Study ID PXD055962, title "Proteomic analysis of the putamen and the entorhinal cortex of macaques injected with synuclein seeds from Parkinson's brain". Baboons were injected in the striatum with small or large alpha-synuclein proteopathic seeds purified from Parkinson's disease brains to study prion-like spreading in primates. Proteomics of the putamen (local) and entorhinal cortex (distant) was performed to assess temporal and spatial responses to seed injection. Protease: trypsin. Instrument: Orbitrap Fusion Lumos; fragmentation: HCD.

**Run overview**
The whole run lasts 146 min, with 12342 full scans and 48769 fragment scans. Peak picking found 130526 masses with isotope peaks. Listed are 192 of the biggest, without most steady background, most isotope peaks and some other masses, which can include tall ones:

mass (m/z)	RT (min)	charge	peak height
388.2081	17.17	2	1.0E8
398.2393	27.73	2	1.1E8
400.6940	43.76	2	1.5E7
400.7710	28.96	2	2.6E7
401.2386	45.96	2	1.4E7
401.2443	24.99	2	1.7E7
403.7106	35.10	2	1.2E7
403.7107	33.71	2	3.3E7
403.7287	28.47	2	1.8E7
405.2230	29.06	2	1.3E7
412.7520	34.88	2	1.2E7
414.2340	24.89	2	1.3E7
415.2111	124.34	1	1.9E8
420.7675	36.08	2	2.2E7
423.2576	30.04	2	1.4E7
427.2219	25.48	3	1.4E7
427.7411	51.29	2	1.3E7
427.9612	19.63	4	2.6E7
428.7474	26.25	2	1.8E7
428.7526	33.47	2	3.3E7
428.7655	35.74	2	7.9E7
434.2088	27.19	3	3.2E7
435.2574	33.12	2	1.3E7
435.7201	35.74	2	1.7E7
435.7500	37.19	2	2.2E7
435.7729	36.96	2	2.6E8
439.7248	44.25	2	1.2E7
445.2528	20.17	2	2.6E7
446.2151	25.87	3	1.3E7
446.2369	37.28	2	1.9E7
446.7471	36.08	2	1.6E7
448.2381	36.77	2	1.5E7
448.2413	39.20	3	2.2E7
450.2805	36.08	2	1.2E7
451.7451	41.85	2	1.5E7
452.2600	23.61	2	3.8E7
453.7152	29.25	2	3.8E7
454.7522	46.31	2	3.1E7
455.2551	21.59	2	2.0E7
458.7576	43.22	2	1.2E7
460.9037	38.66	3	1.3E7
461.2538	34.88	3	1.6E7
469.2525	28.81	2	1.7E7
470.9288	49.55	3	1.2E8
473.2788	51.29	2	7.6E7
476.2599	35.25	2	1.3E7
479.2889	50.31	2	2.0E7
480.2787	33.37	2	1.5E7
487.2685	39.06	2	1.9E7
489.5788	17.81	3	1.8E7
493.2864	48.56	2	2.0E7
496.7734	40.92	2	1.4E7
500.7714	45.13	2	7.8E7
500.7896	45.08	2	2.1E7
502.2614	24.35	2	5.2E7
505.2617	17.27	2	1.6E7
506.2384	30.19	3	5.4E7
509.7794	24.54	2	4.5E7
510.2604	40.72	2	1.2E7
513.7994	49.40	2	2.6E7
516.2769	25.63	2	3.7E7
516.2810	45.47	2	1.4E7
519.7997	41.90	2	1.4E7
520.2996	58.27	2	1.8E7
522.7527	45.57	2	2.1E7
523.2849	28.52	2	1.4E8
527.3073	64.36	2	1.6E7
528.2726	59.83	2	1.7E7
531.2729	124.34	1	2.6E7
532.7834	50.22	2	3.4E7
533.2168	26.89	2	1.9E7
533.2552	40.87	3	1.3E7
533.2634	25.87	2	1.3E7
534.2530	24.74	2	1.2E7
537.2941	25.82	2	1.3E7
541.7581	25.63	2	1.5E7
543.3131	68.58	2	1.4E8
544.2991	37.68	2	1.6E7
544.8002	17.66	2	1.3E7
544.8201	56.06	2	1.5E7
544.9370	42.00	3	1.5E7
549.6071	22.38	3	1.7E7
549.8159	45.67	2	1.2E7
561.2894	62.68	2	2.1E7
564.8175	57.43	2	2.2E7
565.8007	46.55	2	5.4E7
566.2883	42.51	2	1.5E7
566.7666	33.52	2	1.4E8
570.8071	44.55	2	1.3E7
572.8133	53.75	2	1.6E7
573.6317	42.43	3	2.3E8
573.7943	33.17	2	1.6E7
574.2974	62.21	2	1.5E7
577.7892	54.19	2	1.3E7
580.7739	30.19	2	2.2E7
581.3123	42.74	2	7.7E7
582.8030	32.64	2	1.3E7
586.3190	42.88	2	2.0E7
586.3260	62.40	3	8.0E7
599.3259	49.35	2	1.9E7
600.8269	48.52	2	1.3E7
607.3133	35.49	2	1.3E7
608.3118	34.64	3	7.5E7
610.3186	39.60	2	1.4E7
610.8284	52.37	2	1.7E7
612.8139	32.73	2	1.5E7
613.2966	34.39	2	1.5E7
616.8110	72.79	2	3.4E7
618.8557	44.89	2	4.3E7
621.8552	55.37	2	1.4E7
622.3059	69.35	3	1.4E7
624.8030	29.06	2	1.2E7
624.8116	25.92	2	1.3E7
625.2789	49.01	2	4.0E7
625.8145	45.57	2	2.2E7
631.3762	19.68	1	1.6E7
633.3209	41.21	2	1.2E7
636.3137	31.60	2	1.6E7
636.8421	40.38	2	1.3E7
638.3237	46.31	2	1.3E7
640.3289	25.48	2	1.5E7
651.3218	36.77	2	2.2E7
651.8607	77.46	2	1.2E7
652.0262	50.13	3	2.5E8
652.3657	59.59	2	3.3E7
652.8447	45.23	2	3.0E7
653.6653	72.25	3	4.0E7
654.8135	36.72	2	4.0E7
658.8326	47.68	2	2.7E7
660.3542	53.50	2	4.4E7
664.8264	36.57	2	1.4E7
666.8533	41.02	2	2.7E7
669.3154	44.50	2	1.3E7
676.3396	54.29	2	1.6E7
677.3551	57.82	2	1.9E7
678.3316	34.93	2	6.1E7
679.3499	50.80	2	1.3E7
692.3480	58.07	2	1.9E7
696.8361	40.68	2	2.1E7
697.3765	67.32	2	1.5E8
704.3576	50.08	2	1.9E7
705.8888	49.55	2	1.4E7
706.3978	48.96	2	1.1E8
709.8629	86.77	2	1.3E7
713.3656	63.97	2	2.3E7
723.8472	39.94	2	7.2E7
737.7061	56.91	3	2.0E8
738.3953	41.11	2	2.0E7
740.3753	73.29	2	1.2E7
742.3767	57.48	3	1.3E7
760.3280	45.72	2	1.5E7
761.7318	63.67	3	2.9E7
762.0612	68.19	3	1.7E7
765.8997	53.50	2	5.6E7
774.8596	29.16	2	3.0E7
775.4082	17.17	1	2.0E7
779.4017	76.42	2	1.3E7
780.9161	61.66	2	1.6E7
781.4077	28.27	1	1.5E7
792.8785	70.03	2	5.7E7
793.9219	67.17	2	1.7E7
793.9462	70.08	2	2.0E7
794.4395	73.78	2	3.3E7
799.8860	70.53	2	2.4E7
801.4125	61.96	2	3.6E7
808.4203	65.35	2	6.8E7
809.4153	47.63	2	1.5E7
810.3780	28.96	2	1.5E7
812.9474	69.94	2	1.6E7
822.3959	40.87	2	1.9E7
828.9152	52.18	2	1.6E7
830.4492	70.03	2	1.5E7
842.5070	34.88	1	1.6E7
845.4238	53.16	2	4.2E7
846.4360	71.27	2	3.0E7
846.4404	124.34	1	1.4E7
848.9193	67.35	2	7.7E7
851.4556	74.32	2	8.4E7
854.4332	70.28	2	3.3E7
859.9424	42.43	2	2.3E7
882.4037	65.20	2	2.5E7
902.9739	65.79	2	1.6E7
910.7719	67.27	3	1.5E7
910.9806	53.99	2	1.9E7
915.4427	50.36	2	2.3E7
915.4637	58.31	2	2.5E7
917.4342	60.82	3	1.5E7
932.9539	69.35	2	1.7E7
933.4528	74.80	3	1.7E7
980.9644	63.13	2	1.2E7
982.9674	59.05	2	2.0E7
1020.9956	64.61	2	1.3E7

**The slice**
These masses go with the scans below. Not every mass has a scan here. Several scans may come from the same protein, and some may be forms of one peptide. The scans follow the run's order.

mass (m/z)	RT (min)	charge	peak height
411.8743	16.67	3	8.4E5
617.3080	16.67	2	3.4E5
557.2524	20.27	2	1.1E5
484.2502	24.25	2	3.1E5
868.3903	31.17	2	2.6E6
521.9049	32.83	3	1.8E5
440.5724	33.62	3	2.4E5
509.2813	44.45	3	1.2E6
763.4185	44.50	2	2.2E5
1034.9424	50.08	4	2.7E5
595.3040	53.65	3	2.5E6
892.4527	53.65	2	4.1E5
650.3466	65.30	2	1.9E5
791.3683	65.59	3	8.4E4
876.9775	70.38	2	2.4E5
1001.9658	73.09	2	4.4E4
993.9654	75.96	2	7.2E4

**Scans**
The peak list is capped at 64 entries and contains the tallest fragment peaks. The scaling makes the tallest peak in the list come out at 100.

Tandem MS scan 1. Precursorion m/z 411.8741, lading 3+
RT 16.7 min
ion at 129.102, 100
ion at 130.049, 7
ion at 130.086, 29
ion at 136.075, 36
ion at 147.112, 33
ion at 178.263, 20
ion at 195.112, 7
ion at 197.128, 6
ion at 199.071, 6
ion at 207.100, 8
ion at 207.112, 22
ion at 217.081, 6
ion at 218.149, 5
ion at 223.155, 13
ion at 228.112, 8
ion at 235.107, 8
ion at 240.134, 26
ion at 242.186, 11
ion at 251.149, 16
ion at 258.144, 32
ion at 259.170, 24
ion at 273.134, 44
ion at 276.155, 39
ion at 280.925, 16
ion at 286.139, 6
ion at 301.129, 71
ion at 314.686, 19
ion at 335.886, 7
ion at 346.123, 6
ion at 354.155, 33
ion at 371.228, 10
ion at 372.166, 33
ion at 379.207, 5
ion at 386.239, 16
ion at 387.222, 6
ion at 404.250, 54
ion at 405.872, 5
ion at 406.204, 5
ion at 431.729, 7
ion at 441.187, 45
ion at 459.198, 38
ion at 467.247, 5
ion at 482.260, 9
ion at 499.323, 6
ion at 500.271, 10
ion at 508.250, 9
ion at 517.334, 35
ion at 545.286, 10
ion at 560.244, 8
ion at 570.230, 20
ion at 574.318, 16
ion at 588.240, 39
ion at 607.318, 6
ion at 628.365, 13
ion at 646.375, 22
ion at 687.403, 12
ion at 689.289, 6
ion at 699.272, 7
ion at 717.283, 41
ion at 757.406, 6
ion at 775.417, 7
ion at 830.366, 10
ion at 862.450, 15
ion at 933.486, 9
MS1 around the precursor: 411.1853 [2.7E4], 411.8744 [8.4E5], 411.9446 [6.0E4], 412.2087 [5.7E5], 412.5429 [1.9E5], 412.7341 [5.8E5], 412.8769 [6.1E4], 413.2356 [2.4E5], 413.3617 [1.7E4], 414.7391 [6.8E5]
Annotated peaks:
y1	147.112
y2	276.155
y3	404.250
y4	517.334
y4++	259.170
y5	646.375
y6	775.417
y7	862.450
y7++	431.729
y8	933.486
y8++	467.247
b2	301.129
b3	372.166
b4	459.198
b5	588.240
b6	717.283
b7	830.366
y1-H2O	129.102
y1-NH3	130.086
y2-H2O	258.144
y3-H2O	386.239
y3-NH3	387.222
y4-H2O	499.323
y5-H2O	628.365
y5-H2O++	314.686
y6-H2O	757.406
y6-H2O++	379.207
b3-H2O	354.155
b4-H2O	441.187
b5-H2O	570.230
b6-H2O	699.272
a2	273.134
a5	560.244
a6	689.289
p-H2O+++	405.872
internal-SE-H2O	199.071
internal-YA-CO	207.112
internal-SE	217.081
internal-YA	235.107
internal-IK	242.186
internal-SEE	346.123
internal-EIK	371.228
internal-EEIK	500.271
immonium Y	136.075
p-H2O+++ 13C	406.204
ID: HYASEEIKEK (99%)
Source protein: Spectrin beta chain (SPTBN1, A0A096NAR9, Papio anubis)
Probably mixed in: HLAGEVAK (2+, m/z 412.73): y2 218.149, b2 251.149, b5 508.250, y6 574.318, b6 607.318, y7 687.403

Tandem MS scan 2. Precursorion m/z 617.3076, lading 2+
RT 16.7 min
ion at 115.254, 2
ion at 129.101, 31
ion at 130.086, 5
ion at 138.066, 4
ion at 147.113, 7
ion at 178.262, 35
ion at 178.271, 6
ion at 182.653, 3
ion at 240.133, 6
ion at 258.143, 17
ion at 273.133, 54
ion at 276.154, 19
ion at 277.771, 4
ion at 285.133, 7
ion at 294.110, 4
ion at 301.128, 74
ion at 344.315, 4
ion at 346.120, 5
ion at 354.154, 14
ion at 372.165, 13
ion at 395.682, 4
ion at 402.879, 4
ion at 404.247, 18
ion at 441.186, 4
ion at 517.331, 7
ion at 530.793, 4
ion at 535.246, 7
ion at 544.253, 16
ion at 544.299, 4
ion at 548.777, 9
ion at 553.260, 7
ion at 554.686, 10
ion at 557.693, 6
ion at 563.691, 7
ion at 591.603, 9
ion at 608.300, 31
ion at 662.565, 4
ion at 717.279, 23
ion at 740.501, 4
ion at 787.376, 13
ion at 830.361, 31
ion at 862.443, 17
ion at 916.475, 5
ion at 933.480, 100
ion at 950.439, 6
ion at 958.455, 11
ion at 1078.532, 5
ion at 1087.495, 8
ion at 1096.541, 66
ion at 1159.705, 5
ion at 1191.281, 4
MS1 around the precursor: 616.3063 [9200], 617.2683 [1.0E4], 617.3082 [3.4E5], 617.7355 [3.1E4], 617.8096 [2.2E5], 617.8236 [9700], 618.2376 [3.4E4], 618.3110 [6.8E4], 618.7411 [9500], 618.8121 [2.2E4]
The same neutral mass as scan 1, at another charge and at about the same time. Recurring here: that scan's b6, b7, y1, y2, y3, y4, y7 and y8.
Annotated peaks:
y1	147.113
y2	276.154
y3	404.247
y4	517.331
y7	862.443
y8	933.480
y9	1096.541
y9++	548.777
b2	301.128
b3	372.165
b6	717.279
b7	830.361
b8	958.455
b9	1087.495
b9++	544.253
y1-H2O	129.101
y1-NH3	130.086
y2-H2O	258.143
y9-H2O	1078.532
b3-H2O	354.154
b4-H2O	441.186
b9-H2O++	535.246
a2	273.133
p-H2O++	608.300
internal-SEE	346.120
ID: HYASEEIKEK (99%)
Source protein: Spectrin beta chain (SPTBN1, A0A096NAR9, Papio anubis)

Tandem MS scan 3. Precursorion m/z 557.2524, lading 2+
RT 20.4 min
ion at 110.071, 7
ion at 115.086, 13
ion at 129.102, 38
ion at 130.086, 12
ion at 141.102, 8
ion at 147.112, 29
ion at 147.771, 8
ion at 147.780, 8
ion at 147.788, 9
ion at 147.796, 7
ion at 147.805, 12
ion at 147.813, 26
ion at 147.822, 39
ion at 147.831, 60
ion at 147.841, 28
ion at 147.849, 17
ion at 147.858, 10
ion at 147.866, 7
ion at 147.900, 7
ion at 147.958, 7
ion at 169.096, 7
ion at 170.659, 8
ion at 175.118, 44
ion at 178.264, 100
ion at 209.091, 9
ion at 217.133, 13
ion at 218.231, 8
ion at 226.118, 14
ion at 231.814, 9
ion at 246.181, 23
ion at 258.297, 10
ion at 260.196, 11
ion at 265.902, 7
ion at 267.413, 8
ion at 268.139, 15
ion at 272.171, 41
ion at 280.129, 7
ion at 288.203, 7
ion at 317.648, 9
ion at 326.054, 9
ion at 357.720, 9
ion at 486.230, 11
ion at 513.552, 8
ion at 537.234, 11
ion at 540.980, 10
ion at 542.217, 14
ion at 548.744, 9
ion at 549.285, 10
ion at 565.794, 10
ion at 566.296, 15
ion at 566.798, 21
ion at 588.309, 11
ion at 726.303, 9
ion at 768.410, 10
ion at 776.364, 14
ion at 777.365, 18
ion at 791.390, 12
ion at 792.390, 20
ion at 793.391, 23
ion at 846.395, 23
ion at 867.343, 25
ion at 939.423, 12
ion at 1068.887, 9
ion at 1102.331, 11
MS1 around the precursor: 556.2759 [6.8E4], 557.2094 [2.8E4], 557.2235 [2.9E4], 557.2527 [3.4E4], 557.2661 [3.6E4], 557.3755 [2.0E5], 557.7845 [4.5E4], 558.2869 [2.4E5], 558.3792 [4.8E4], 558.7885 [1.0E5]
Annotated peaks: no ion series assigned
ID: no confident match

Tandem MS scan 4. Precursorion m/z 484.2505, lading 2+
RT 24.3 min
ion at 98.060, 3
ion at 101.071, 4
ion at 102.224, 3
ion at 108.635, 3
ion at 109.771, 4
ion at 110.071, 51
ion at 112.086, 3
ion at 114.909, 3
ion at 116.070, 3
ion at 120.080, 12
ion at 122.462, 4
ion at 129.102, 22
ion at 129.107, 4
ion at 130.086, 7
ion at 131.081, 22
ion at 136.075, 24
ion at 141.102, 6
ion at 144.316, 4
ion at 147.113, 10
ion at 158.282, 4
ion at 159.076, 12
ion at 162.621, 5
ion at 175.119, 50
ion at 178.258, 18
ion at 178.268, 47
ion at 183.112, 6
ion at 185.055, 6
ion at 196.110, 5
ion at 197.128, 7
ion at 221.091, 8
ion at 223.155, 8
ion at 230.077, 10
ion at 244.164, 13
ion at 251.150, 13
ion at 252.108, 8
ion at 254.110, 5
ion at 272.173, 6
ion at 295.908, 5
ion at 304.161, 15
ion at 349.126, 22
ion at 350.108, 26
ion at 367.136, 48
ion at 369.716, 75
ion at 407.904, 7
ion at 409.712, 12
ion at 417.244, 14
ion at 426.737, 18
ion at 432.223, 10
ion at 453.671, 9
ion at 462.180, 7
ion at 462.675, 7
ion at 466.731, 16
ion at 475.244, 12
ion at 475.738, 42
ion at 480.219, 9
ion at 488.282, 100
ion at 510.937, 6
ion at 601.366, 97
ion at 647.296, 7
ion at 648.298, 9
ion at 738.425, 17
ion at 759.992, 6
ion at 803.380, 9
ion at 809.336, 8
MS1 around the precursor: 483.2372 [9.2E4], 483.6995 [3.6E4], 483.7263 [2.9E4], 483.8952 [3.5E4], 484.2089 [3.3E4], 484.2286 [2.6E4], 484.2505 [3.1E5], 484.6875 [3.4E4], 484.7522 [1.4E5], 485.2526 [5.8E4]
Annotated peaks:
y1	175.119
y2	304.161
y3	417.244
y4	488.282
y5	601.366
y6	738.425
y6++	369.716
y7++	426.737
b2	230.077
b3	367.136
b4	480.219
b3-H2O	349.126
b3-NH3	350.108
p-H2O++	475.244
p-NH3++	475.738
internal-HL-CO	223.155
internal-HL	251.150
internal-NH	252.108
immonium H	110.071
immonium R-NH3	112.086
ID: DNHLAIER (99%)
Source protein: Erythrocyte membrane protein band 4.1 like 1 (EPB41L1, A0A2I3M5V1, Papio anubis)

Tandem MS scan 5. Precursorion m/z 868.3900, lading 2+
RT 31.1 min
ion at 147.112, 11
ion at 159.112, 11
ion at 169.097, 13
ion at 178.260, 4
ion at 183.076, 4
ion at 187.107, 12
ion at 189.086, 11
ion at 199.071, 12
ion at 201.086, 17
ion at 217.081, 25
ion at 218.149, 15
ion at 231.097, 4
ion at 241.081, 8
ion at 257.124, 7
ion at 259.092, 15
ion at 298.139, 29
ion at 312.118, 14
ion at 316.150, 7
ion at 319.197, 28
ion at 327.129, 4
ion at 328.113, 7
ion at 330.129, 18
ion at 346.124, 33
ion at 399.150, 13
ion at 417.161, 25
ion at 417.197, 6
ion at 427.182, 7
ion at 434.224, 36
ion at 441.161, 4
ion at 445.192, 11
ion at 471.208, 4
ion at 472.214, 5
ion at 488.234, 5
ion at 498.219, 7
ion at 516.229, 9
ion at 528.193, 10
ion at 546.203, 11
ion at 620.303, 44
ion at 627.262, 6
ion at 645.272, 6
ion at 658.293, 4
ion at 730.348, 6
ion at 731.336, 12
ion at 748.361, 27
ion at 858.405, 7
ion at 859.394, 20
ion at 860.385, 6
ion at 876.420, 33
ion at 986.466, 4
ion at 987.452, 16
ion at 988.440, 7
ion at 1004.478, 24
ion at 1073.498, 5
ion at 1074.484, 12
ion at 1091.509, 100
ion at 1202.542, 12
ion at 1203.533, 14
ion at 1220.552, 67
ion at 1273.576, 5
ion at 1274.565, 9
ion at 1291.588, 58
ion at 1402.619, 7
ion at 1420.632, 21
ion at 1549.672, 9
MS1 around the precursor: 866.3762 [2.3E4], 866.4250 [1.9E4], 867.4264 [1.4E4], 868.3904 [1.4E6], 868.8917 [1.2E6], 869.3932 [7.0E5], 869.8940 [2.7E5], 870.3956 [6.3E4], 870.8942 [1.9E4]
Annotated peaks:
y1	147.112
y2	218.149
y3	319.197
y4	434.224
y5	620.303
y6	748.361
y7	876.420
y8	1004.478
y9	1091.509
y10	1220.552
y11	1291.588
y12	1420.632
y13	1549.672
b2	187.107
b3	316.150
b4	445.192
b5	516.229
b6	645.272
y4-NH3	417.197
y6-H2O	730.348
y6-NH3	731.336
y7-H2O	858.405
y8-H2O	986.466
y8-NH3	987.452
y9-H2O	1073.498
y9-NH3	1074.484
y10-H2O	1202.542
y10-NH3	1203.533
y11-H2O	1273.576
y11-NH3	1274.565
y12-H2O	1402.619
b2-H2O	169.097
b3-H2O	298.139
b4-H2O	427.182
b5-H2O	498.219
b6-H2O	627.262
a2	159.112
a5	488.234
internal-EA-H2O	183.076
internal-SE-CO	189.086
internal-SE-H2O	199.071
internal-EA	201.086
internal-SE	217.081
internal-EE-CO	231.097
internal-EE-H2O	241.081
internal-QQ	257.124
internal-EE	259.092
internal-EEA-H2O	312.118
internal-SEE-H2O	328.113
internal-EEA	330.129
internal-SEE	346.124
internal-SEEA	417.161
internal-SQQQ	472.214
ID: VSEEAESQQQWDTAK (99%)
Source protein: Spectrin beta chain (SPTBN1, A0A096NAR9, Papio anubis)

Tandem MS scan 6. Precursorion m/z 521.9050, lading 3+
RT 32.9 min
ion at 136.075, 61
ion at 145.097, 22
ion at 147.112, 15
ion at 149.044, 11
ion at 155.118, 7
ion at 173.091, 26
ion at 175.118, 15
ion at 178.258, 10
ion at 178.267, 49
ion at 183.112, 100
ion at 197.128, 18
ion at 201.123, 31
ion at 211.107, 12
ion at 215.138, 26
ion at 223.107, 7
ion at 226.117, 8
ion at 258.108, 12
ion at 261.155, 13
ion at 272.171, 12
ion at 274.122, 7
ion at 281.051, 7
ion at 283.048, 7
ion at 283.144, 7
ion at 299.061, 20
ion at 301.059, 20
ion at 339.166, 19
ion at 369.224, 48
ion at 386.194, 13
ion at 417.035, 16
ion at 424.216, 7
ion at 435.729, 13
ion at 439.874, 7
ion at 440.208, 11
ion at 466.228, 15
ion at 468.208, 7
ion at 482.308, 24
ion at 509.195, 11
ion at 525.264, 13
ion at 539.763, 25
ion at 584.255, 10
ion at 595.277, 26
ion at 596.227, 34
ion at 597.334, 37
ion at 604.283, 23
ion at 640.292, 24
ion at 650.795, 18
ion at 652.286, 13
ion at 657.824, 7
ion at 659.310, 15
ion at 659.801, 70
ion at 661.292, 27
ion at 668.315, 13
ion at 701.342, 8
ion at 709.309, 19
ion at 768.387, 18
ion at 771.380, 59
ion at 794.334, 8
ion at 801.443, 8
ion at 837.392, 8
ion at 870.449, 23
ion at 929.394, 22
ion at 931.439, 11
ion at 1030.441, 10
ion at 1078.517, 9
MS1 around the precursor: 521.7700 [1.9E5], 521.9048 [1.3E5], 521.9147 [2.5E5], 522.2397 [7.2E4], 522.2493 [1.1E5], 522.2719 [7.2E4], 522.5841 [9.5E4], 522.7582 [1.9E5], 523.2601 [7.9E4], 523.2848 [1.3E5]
Annotated peaks:
y1	175.118
y3	509.195
y4	596.227
y5	709.309
y7	929.394
y8	1030.441
y9++	584.255
y11++	661.292
y11-H2O++	652.286
b8-H2O	837.392
a2	215.138
immonium Y	136.075
ID: ELPGHTGYLSC[Propionamide]C[Carbamidomethyl]R (90%)
Source protein: G protein subunit beta 2 (GNB2, A0A2I3MJ20, Papio anubis)

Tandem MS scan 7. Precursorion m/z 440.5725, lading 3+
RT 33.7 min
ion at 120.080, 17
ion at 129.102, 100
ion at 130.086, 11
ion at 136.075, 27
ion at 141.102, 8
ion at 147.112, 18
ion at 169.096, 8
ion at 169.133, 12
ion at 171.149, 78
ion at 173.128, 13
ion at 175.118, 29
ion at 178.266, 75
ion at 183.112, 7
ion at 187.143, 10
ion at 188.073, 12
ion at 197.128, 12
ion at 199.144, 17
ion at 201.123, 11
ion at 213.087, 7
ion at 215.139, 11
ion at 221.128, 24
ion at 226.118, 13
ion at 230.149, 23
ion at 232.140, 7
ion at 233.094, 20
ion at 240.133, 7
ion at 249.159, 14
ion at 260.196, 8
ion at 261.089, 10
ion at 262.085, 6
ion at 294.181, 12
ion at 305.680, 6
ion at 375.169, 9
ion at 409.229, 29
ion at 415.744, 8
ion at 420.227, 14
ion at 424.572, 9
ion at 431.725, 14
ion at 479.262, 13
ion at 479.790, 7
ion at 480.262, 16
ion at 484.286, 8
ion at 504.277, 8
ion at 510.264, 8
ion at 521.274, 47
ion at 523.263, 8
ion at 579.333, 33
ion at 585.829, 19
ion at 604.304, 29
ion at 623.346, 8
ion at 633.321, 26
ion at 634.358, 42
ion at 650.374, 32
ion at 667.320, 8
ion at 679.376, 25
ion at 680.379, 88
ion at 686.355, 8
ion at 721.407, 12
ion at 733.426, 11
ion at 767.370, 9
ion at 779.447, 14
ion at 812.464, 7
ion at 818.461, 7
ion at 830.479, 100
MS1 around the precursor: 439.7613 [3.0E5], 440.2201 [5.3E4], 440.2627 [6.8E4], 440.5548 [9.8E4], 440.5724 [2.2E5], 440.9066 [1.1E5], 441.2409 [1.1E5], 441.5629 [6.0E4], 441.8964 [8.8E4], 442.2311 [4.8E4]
Annotated peaks:
y1	147.112
y2	260.196
y3	420.227
y4	521.274
y5	634.358
y6	733.426
y7	830.479
y7++	415.744
y8++	479.790
b2	261.089
b6	686.355
y1-H2O	129.102
y1-NH3	130.086
y7-H2O	812.464
y10-H2O++	585.829
a2	233.094
internal-ITC[Carbamidomethyl]	375.169
ID: METKPVITC[Carbamidomethyl]LK (99%)
Source protein: Tetraspanin-7 (TSPAN7, A0A2I3LCB5, Papio anubis)

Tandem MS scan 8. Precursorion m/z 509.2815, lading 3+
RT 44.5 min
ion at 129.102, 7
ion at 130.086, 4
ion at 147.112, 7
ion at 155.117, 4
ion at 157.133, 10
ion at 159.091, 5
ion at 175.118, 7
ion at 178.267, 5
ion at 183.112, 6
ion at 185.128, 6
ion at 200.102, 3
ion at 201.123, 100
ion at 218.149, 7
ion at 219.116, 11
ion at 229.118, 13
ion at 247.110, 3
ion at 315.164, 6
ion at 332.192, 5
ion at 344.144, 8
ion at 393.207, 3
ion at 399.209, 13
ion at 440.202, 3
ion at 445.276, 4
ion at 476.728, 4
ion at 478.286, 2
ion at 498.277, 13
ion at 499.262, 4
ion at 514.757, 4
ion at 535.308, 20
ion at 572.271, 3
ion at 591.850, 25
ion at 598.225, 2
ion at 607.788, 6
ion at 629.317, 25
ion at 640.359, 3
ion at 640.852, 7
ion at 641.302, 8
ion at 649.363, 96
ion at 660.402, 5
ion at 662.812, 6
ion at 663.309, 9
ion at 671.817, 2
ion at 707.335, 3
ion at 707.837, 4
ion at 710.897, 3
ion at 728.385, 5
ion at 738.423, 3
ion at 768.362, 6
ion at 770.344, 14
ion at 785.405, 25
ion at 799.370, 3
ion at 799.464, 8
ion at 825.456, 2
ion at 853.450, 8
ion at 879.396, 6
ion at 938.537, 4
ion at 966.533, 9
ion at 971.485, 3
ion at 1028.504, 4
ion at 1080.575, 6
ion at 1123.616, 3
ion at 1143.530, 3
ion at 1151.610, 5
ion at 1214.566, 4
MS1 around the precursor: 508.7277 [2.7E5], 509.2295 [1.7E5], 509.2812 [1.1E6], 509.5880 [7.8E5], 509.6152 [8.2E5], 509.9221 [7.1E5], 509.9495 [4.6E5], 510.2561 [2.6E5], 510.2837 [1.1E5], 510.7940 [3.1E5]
Annotated peaks:
y1	147.112
y2	218.149
y3	332.192
y4	445.276
y8	799.464
y9++	478.286
y10++	535.308
y11++	591.850
y12++	649.363
b2	229.118
b3	344.144
y1-H2O	129.102
y1-NH3	130.086
y3-NH3	315.164
y9-NH3	938.537
y12-H2O++	640.359
y12-NH3++	640.852
a2	201.123
internal-DINR	499.262
ID: DLDINRPGTVLNAK (99%)
Source protein: Protein NDRG4 (NDRG4, A0A8I5NCB7, Papio anubis)

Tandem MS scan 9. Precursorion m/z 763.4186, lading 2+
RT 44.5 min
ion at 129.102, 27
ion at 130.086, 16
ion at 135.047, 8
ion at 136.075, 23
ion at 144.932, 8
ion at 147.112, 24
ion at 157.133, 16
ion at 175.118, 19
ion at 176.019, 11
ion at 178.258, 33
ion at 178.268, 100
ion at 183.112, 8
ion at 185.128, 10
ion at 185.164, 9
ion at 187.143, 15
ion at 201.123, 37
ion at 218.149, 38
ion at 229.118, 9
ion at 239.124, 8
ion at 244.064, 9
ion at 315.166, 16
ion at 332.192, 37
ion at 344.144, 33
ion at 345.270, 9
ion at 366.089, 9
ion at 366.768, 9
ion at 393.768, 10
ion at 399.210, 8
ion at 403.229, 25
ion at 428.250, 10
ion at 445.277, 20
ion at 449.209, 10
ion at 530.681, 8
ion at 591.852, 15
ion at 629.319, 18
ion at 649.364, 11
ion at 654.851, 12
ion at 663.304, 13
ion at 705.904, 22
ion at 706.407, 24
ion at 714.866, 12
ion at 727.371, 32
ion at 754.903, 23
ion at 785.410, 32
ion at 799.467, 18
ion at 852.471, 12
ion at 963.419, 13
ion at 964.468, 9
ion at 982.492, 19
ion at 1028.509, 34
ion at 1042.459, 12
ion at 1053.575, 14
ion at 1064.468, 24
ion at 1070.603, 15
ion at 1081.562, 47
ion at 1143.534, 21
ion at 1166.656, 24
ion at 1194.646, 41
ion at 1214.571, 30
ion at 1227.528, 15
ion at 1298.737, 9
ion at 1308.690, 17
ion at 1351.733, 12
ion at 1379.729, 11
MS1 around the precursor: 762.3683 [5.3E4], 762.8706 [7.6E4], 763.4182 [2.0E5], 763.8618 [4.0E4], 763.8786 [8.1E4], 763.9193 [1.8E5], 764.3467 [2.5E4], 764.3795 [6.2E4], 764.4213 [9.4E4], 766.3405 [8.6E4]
Same neutral mass as scan 8, in a different charge state and at about the same time. Shared peaks include scan 8's b3, y1, y2, y3, y4, y8, y11++ and y12++.
Annotated peaks:
y1	147.112
y2	218.149
y3	332.192
y4	445.277
y8	799.467
y11++	591.852
y12++	649.364
y13++	705.904
b2	229.118
b3	344.144
b6	727.371
b9	982.492
b10	1081.562
b11	1194.646
b12	1308.690
b12++	654.851
b13	1379.729
y1-H2O	129.102
y1-NH3	130.086
y3-NH3	315.166
y4-NH3	428.250
a2	201.123
a11	1166.656
a13	1351.733
p-NH3++	754.903
y13++ 13C	706.407
ID: DLDINRPGTVLNAK (99%)
Source protein: Protein NDRG4 (NDRG4, A0A8I5NCB7, Papio anubis)

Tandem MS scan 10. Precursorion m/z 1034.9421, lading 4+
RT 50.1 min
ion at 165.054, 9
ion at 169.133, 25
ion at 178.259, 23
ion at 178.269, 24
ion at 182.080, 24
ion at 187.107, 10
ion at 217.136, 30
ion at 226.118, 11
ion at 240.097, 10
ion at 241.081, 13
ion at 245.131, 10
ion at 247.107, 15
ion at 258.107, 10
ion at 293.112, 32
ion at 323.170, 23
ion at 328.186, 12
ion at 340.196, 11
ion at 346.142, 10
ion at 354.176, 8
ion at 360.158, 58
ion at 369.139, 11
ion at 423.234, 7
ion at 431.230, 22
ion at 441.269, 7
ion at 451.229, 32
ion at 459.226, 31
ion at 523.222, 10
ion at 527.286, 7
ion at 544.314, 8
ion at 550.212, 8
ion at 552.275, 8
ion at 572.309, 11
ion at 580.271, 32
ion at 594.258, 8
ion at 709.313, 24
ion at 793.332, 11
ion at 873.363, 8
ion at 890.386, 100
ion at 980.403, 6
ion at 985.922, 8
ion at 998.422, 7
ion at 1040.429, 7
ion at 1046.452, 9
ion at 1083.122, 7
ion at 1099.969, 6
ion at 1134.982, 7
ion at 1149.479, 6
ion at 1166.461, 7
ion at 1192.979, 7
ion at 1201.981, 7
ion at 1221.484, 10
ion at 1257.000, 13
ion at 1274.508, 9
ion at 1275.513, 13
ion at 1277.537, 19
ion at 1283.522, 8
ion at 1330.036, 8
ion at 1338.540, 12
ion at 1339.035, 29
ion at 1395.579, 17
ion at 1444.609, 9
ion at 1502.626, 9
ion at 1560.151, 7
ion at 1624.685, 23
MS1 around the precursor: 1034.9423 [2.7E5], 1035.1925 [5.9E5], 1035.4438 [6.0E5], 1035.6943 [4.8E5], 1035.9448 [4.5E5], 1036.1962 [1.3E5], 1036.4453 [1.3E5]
Annotated peaks:
y1	182.080
y6	793.332
y7	890.386
b2	245.131
b3	360.158
b4	459.226
b5	572.309
b12++	709.313
b17++	985.922
b27++	1560.151
b28+++	1083.122
y2-H2O	293.112
y4-H2O	550.212
y7-NH3	873.363
y11-NH3	1395.579
a2	217.136
a4	431.230
a5	544.314
internal-QP	226.118
internal-EQ-H2O	240.097
internal-EQ	258.107
internal-QPP	323.170
internal-DVL	328.186
internal-MDV	346.142
internal-QQP	354.176
internal-QQPP	451.229
internal-HEQQ	523.222
internal-PPQQE	580.271
ID: LMDVLYASEEHEGHTEEPEAEEQAHEQQPPQQEEY (90%)
Source protein: Microtubule-associated protein RP/EB family member 2 (MAPRE2, A0A8I5N022, Papio anubis)

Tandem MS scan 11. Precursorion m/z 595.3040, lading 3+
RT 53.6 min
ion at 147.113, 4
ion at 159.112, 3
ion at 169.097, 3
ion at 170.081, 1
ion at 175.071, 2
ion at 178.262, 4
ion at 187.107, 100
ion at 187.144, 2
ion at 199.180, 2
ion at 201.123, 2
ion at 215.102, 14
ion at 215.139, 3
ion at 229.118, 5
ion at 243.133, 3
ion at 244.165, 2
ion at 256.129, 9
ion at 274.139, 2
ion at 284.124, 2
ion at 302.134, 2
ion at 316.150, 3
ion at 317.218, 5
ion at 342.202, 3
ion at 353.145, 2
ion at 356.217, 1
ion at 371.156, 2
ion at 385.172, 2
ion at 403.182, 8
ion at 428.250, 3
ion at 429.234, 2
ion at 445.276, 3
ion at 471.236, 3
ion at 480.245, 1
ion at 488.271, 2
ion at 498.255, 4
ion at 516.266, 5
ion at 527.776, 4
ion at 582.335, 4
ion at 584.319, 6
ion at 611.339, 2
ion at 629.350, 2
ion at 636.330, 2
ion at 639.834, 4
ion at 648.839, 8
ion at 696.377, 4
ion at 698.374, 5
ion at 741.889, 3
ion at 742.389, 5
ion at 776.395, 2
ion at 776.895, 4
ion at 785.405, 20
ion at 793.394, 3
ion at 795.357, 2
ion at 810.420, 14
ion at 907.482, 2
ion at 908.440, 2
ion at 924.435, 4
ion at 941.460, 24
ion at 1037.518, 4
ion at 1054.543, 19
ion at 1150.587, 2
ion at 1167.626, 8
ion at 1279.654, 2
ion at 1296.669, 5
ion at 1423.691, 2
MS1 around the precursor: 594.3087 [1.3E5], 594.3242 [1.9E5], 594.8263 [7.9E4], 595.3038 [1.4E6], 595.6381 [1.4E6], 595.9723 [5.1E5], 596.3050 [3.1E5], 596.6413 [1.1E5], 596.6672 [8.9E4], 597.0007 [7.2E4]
Annotated peaks:
y1	147.113
y3	317.218
y3++	159.112
y4	445.276
y5	582.335
y6	696.377
y7	810.420
y8	941.460
y8++	471.236
y9	1054.543
y9++	527.776
y10	1167.626
y10++	584.319
y11	1296.669
y11++	648.839
y12++	698.374
y13++	741.889
y14++	785.405
b2	215.102
b3	302.134
y4-NH3	428.250
y7-NH3	793.394
y8-NH3	924.435
y9-NH3	1037.518
y11-NH3	1279.654
y11-H2O++	639.834
y14-H2O++	776.395
y14-NH3++	776.895
b3-H2O	284.124
b4-H2O	371.156
a2	187.107
a3	274.139
internal-SS	175.071
internal-VE-CO	201.123
internal-EL-CO	215.139
internal-VE	229.118
internal-EL	243.133
internal-SVE	316.150
internal-VEL	342.202
internal-ELL	356.217
internal-SSVE	403.182
internal-SVEL	429.234
ID: DVSSVELLMNNHQGIK (99%)
Source protein: Spectrin beta chain (SPTBN1, A0A096NAR9, Papio anubis)

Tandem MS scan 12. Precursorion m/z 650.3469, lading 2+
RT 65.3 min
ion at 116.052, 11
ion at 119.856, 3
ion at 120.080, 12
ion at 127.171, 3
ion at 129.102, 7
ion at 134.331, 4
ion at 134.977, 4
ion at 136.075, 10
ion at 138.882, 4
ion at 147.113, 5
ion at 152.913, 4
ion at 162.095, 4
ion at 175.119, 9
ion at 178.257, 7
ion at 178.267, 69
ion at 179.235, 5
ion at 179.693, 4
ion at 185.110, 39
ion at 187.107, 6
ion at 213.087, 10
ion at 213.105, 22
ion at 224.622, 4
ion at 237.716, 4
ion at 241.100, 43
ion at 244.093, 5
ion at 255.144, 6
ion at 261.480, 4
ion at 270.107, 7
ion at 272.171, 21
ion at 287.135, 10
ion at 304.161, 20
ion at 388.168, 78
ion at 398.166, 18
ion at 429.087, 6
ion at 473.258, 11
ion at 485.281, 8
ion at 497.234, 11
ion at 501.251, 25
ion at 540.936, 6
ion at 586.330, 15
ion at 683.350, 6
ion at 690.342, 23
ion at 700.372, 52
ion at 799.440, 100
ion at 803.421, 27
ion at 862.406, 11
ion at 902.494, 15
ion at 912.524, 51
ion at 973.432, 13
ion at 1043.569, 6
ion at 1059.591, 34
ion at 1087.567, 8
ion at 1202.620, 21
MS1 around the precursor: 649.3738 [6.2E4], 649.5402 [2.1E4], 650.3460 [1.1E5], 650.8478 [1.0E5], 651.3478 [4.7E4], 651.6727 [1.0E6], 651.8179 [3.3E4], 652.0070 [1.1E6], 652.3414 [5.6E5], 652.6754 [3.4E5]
Annotated peaks: no ion series assigned
ID: no peptide assigned

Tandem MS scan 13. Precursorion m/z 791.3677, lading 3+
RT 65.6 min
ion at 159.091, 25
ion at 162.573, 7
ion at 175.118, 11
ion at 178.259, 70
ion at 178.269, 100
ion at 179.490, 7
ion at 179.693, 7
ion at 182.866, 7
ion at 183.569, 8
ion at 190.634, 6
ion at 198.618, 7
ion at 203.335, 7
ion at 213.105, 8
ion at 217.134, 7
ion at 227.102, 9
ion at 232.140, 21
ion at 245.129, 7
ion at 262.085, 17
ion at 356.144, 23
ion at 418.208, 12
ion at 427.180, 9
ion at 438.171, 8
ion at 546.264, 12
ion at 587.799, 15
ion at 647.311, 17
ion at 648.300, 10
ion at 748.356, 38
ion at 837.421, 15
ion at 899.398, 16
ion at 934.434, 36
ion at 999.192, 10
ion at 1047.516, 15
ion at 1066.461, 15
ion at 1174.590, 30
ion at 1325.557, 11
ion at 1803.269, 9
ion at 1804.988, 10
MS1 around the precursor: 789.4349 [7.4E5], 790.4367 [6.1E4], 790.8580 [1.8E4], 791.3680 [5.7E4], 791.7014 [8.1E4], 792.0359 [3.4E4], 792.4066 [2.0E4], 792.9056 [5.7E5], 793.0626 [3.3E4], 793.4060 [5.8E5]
Annotated peaks:
y1	175.118
y2	232.140
y4	418.208
y5	546.264
y6	647.311
y7	748.356
y8	934.434
y9	1047.516
b8	899.398
b12	1325.557
internal-PEE	356.144
internal-APEE	427.180
immonium W	159.091
ID: VNNAQWDAPEEALWTTQADGR (90%)
Source protein: Long-chain-fatty-acid--CoA ligase ACSBG1 (ACSBG1, A0A8I5R9E9, Papio anubis)

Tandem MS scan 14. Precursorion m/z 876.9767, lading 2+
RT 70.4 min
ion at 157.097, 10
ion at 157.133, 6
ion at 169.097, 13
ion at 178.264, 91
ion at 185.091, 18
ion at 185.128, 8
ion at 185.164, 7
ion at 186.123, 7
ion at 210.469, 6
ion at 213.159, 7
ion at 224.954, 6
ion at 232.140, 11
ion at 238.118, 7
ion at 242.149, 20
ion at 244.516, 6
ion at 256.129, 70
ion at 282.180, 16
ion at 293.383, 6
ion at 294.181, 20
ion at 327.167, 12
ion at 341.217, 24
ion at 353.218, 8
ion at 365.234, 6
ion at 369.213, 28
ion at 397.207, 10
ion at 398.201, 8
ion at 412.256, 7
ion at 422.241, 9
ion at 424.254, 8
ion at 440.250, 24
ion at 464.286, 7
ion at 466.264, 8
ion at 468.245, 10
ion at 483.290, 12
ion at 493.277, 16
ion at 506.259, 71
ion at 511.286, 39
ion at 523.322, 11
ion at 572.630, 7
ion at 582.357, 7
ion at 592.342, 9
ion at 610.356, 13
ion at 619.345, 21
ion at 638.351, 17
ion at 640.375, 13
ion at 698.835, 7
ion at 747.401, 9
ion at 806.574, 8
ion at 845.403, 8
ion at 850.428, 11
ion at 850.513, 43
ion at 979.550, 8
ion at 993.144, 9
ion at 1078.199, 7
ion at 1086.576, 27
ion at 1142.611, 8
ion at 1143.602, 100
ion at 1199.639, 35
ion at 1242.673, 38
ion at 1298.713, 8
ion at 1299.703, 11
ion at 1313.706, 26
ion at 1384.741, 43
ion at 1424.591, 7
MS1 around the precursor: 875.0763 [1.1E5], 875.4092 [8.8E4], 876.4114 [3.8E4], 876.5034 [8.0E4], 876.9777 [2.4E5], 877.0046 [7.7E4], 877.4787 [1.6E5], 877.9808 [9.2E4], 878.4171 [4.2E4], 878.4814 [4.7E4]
Annotated peaks:
y2	294.181
y4	506.259
y5	619.345
y6	747.401
y9	1086.576
y10	1143.602
y11	1242.673
y12	1313.706
y13	1384.741
b2	185.091
b3	256.129
b4	369.213
b5	440.250
b6	511.286
b7	610.356
b3-H2O	238.118
b5-H2O	422.241
b6-H2O	493.277
b7-H2O	592.342
a2	157.097
a4	341.217
a5	412.256
a6	483.290
a7	582.357
internal-AI-CO	157.133
internal-PA	169.097
internal-AI	185.128
internal-QL	242.149
internal-PAI	282.180
internal-PAIA	353.218
internal-GPIE	397.207
internal-PAIAA	424.254
internal-PIEQ	468.245
internal-PAIAAV	523.322
ID: SPAIAAVGPIEQLPDFK (99%)
Source protein: Mitochondrial-processing peptidase subunit beta (PMPCB, A0A096MZL3, Papio anubis)
Probably mixed in: VLIQVGYEPLPPTIGR (2+, m/z 876.50): b2 213.159, y2 232.140, y6 640.375, y8 850.513, y9 979.550, y10 1142.611, y11 1199.639, y12 1298.713

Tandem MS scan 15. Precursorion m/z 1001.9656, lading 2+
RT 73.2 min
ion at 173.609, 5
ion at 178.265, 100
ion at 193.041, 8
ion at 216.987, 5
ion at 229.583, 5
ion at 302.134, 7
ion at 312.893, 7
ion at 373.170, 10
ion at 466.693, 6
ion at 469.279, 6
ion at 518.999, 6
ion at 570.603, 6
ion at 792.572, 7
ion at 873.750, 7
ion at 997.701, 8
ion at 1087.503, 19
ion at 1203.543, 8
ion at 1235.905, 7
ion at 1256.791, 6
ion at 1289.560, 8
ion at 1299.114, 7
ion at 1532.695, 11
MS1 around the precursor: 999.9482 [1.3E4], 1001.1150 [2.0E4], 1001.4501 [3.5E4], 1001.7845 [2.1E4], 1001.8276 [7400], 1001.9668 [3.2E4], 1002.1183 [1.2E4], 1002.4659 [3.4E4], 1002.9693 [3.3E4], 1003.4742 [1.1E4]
Annotated peaks:
y9	1087.503
y11	1289.560
b4	373.170
ID: AVSDVLESDPYFGFEEAK (60%)
Source protein: 4'-phosphopantetheine phosphatase (PANK4, A0A096MQI8, Papio anubis), if the peptide is right

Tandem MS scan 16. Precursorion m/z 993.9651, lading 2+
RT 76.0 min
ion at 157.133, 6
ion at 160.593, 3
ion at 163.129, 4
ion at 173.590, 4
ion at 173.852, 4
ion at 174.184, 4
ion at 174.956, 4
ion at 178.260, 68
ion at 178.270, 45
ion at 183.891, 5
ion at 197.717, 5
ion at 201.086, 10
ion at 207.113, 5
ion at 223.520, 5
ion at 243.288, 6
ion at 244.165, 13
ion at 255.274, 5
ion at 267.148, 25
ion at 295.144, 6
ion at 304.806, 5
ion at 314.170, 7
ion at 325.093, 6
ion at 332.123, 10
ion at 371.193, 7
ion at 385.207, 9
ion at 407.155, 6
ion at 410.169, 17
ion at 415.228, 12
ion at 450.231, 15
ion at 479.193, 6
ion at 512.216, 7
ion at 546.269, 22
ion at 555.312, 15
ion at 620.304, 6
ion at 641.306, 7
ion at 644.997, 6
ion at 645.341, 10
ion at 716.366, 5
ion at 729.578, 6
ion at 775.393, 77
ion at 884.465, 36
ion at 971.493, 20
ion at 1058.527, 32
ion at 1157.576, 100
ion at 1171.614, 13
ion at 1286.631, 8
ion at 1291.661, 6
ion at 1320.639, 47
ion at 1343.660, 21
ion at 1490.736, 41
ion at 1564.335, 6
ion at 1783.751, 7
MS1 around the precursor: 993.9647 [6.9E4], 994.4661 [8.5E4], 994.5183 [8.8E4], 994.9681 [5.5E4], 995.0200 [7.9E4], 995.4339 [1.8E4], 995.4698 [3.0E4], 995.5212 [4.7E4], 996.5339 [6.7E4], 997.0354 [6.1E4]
Annotated peaks:
y2	244.165
y4	415.228
y5	546.269
y6	645.341
y7	716.366
y9	884.465
y10	971.493
y11	1058.527
y12	1171.614
y13	1286.631
y14	1343.660
y15	1490.736
b2	295.144
b3	410.169
b4-H2O	479.193
a2	267.148
internal-DSFG	407.155
ID: FFDSFGDLSSPAAVMGNPK (99%)
Source protein: Hemoglobin subunit beta (HBB, Q9TSP1, Papio anubis) (or a close relative)
Probably mixed in: AIAELGIYPAVDPLDSTSR (2+, m/z 994.52): b4 385.207, y4 450.231, b6 555.312, y7 775.393, y11 1157.576, y12 1320.639

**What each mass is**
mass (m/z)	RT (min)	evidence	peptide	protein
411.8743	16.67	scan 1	HYASEEIKEK	SPTBN1
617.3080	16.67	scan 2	HYASEEIKEK	SPTBN1
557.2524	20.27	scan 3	unassigned	-
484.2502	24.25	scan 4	DNHLAIER	EPB41L1
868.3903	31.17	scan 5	VSEEAESQQQWDTAK	SPTBN1
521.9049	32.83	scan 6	ELPGHTGYLSC[Propionamide]C[Carbamidomethyl]R	GNB2
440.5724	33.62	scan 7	METKPVITC[Carbamidomethyl]LK	TSPAN7
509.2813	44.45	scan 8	DLDINRPGTVLNAK	NDRG4
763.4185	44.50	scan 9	DLDINRPGTVLNAK	NDRG4
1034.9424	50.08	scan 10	LMDVLYASEEHEGHTEEPEAEEQAHEQQPPQQEEY	MAPRE2
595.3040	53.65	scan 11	DVSSVELLMNNHQGIK	SPTBN1
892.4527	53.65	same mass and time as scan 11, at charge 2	DVSSVELLMNNHQGIK	SPTBN1
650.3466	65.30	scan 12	unassigned	-
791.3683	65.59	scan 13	VNNAQWDAPEEALWTTQADGR	ACSBG1
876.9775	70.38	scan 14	SPAIAAVGPIEQLPDFK	PMPCB
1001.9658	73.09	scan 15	AVSDVLESDPYFGFEEAK (uncertain)	PANK4, if the peptide is right
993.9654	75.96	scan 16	FFDSFGDLSSPAAVMGNPK	HBB (or a close relative)

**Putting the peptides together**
- Scans 1, 2, 5 and 11: 3 peptides of Spectrin beta chain (SPTBN1, A0A096NAR9, Papio anubis). These scans cover residues 1942-1957, 1982-1991 and 2109-2123 of its 2364 residues.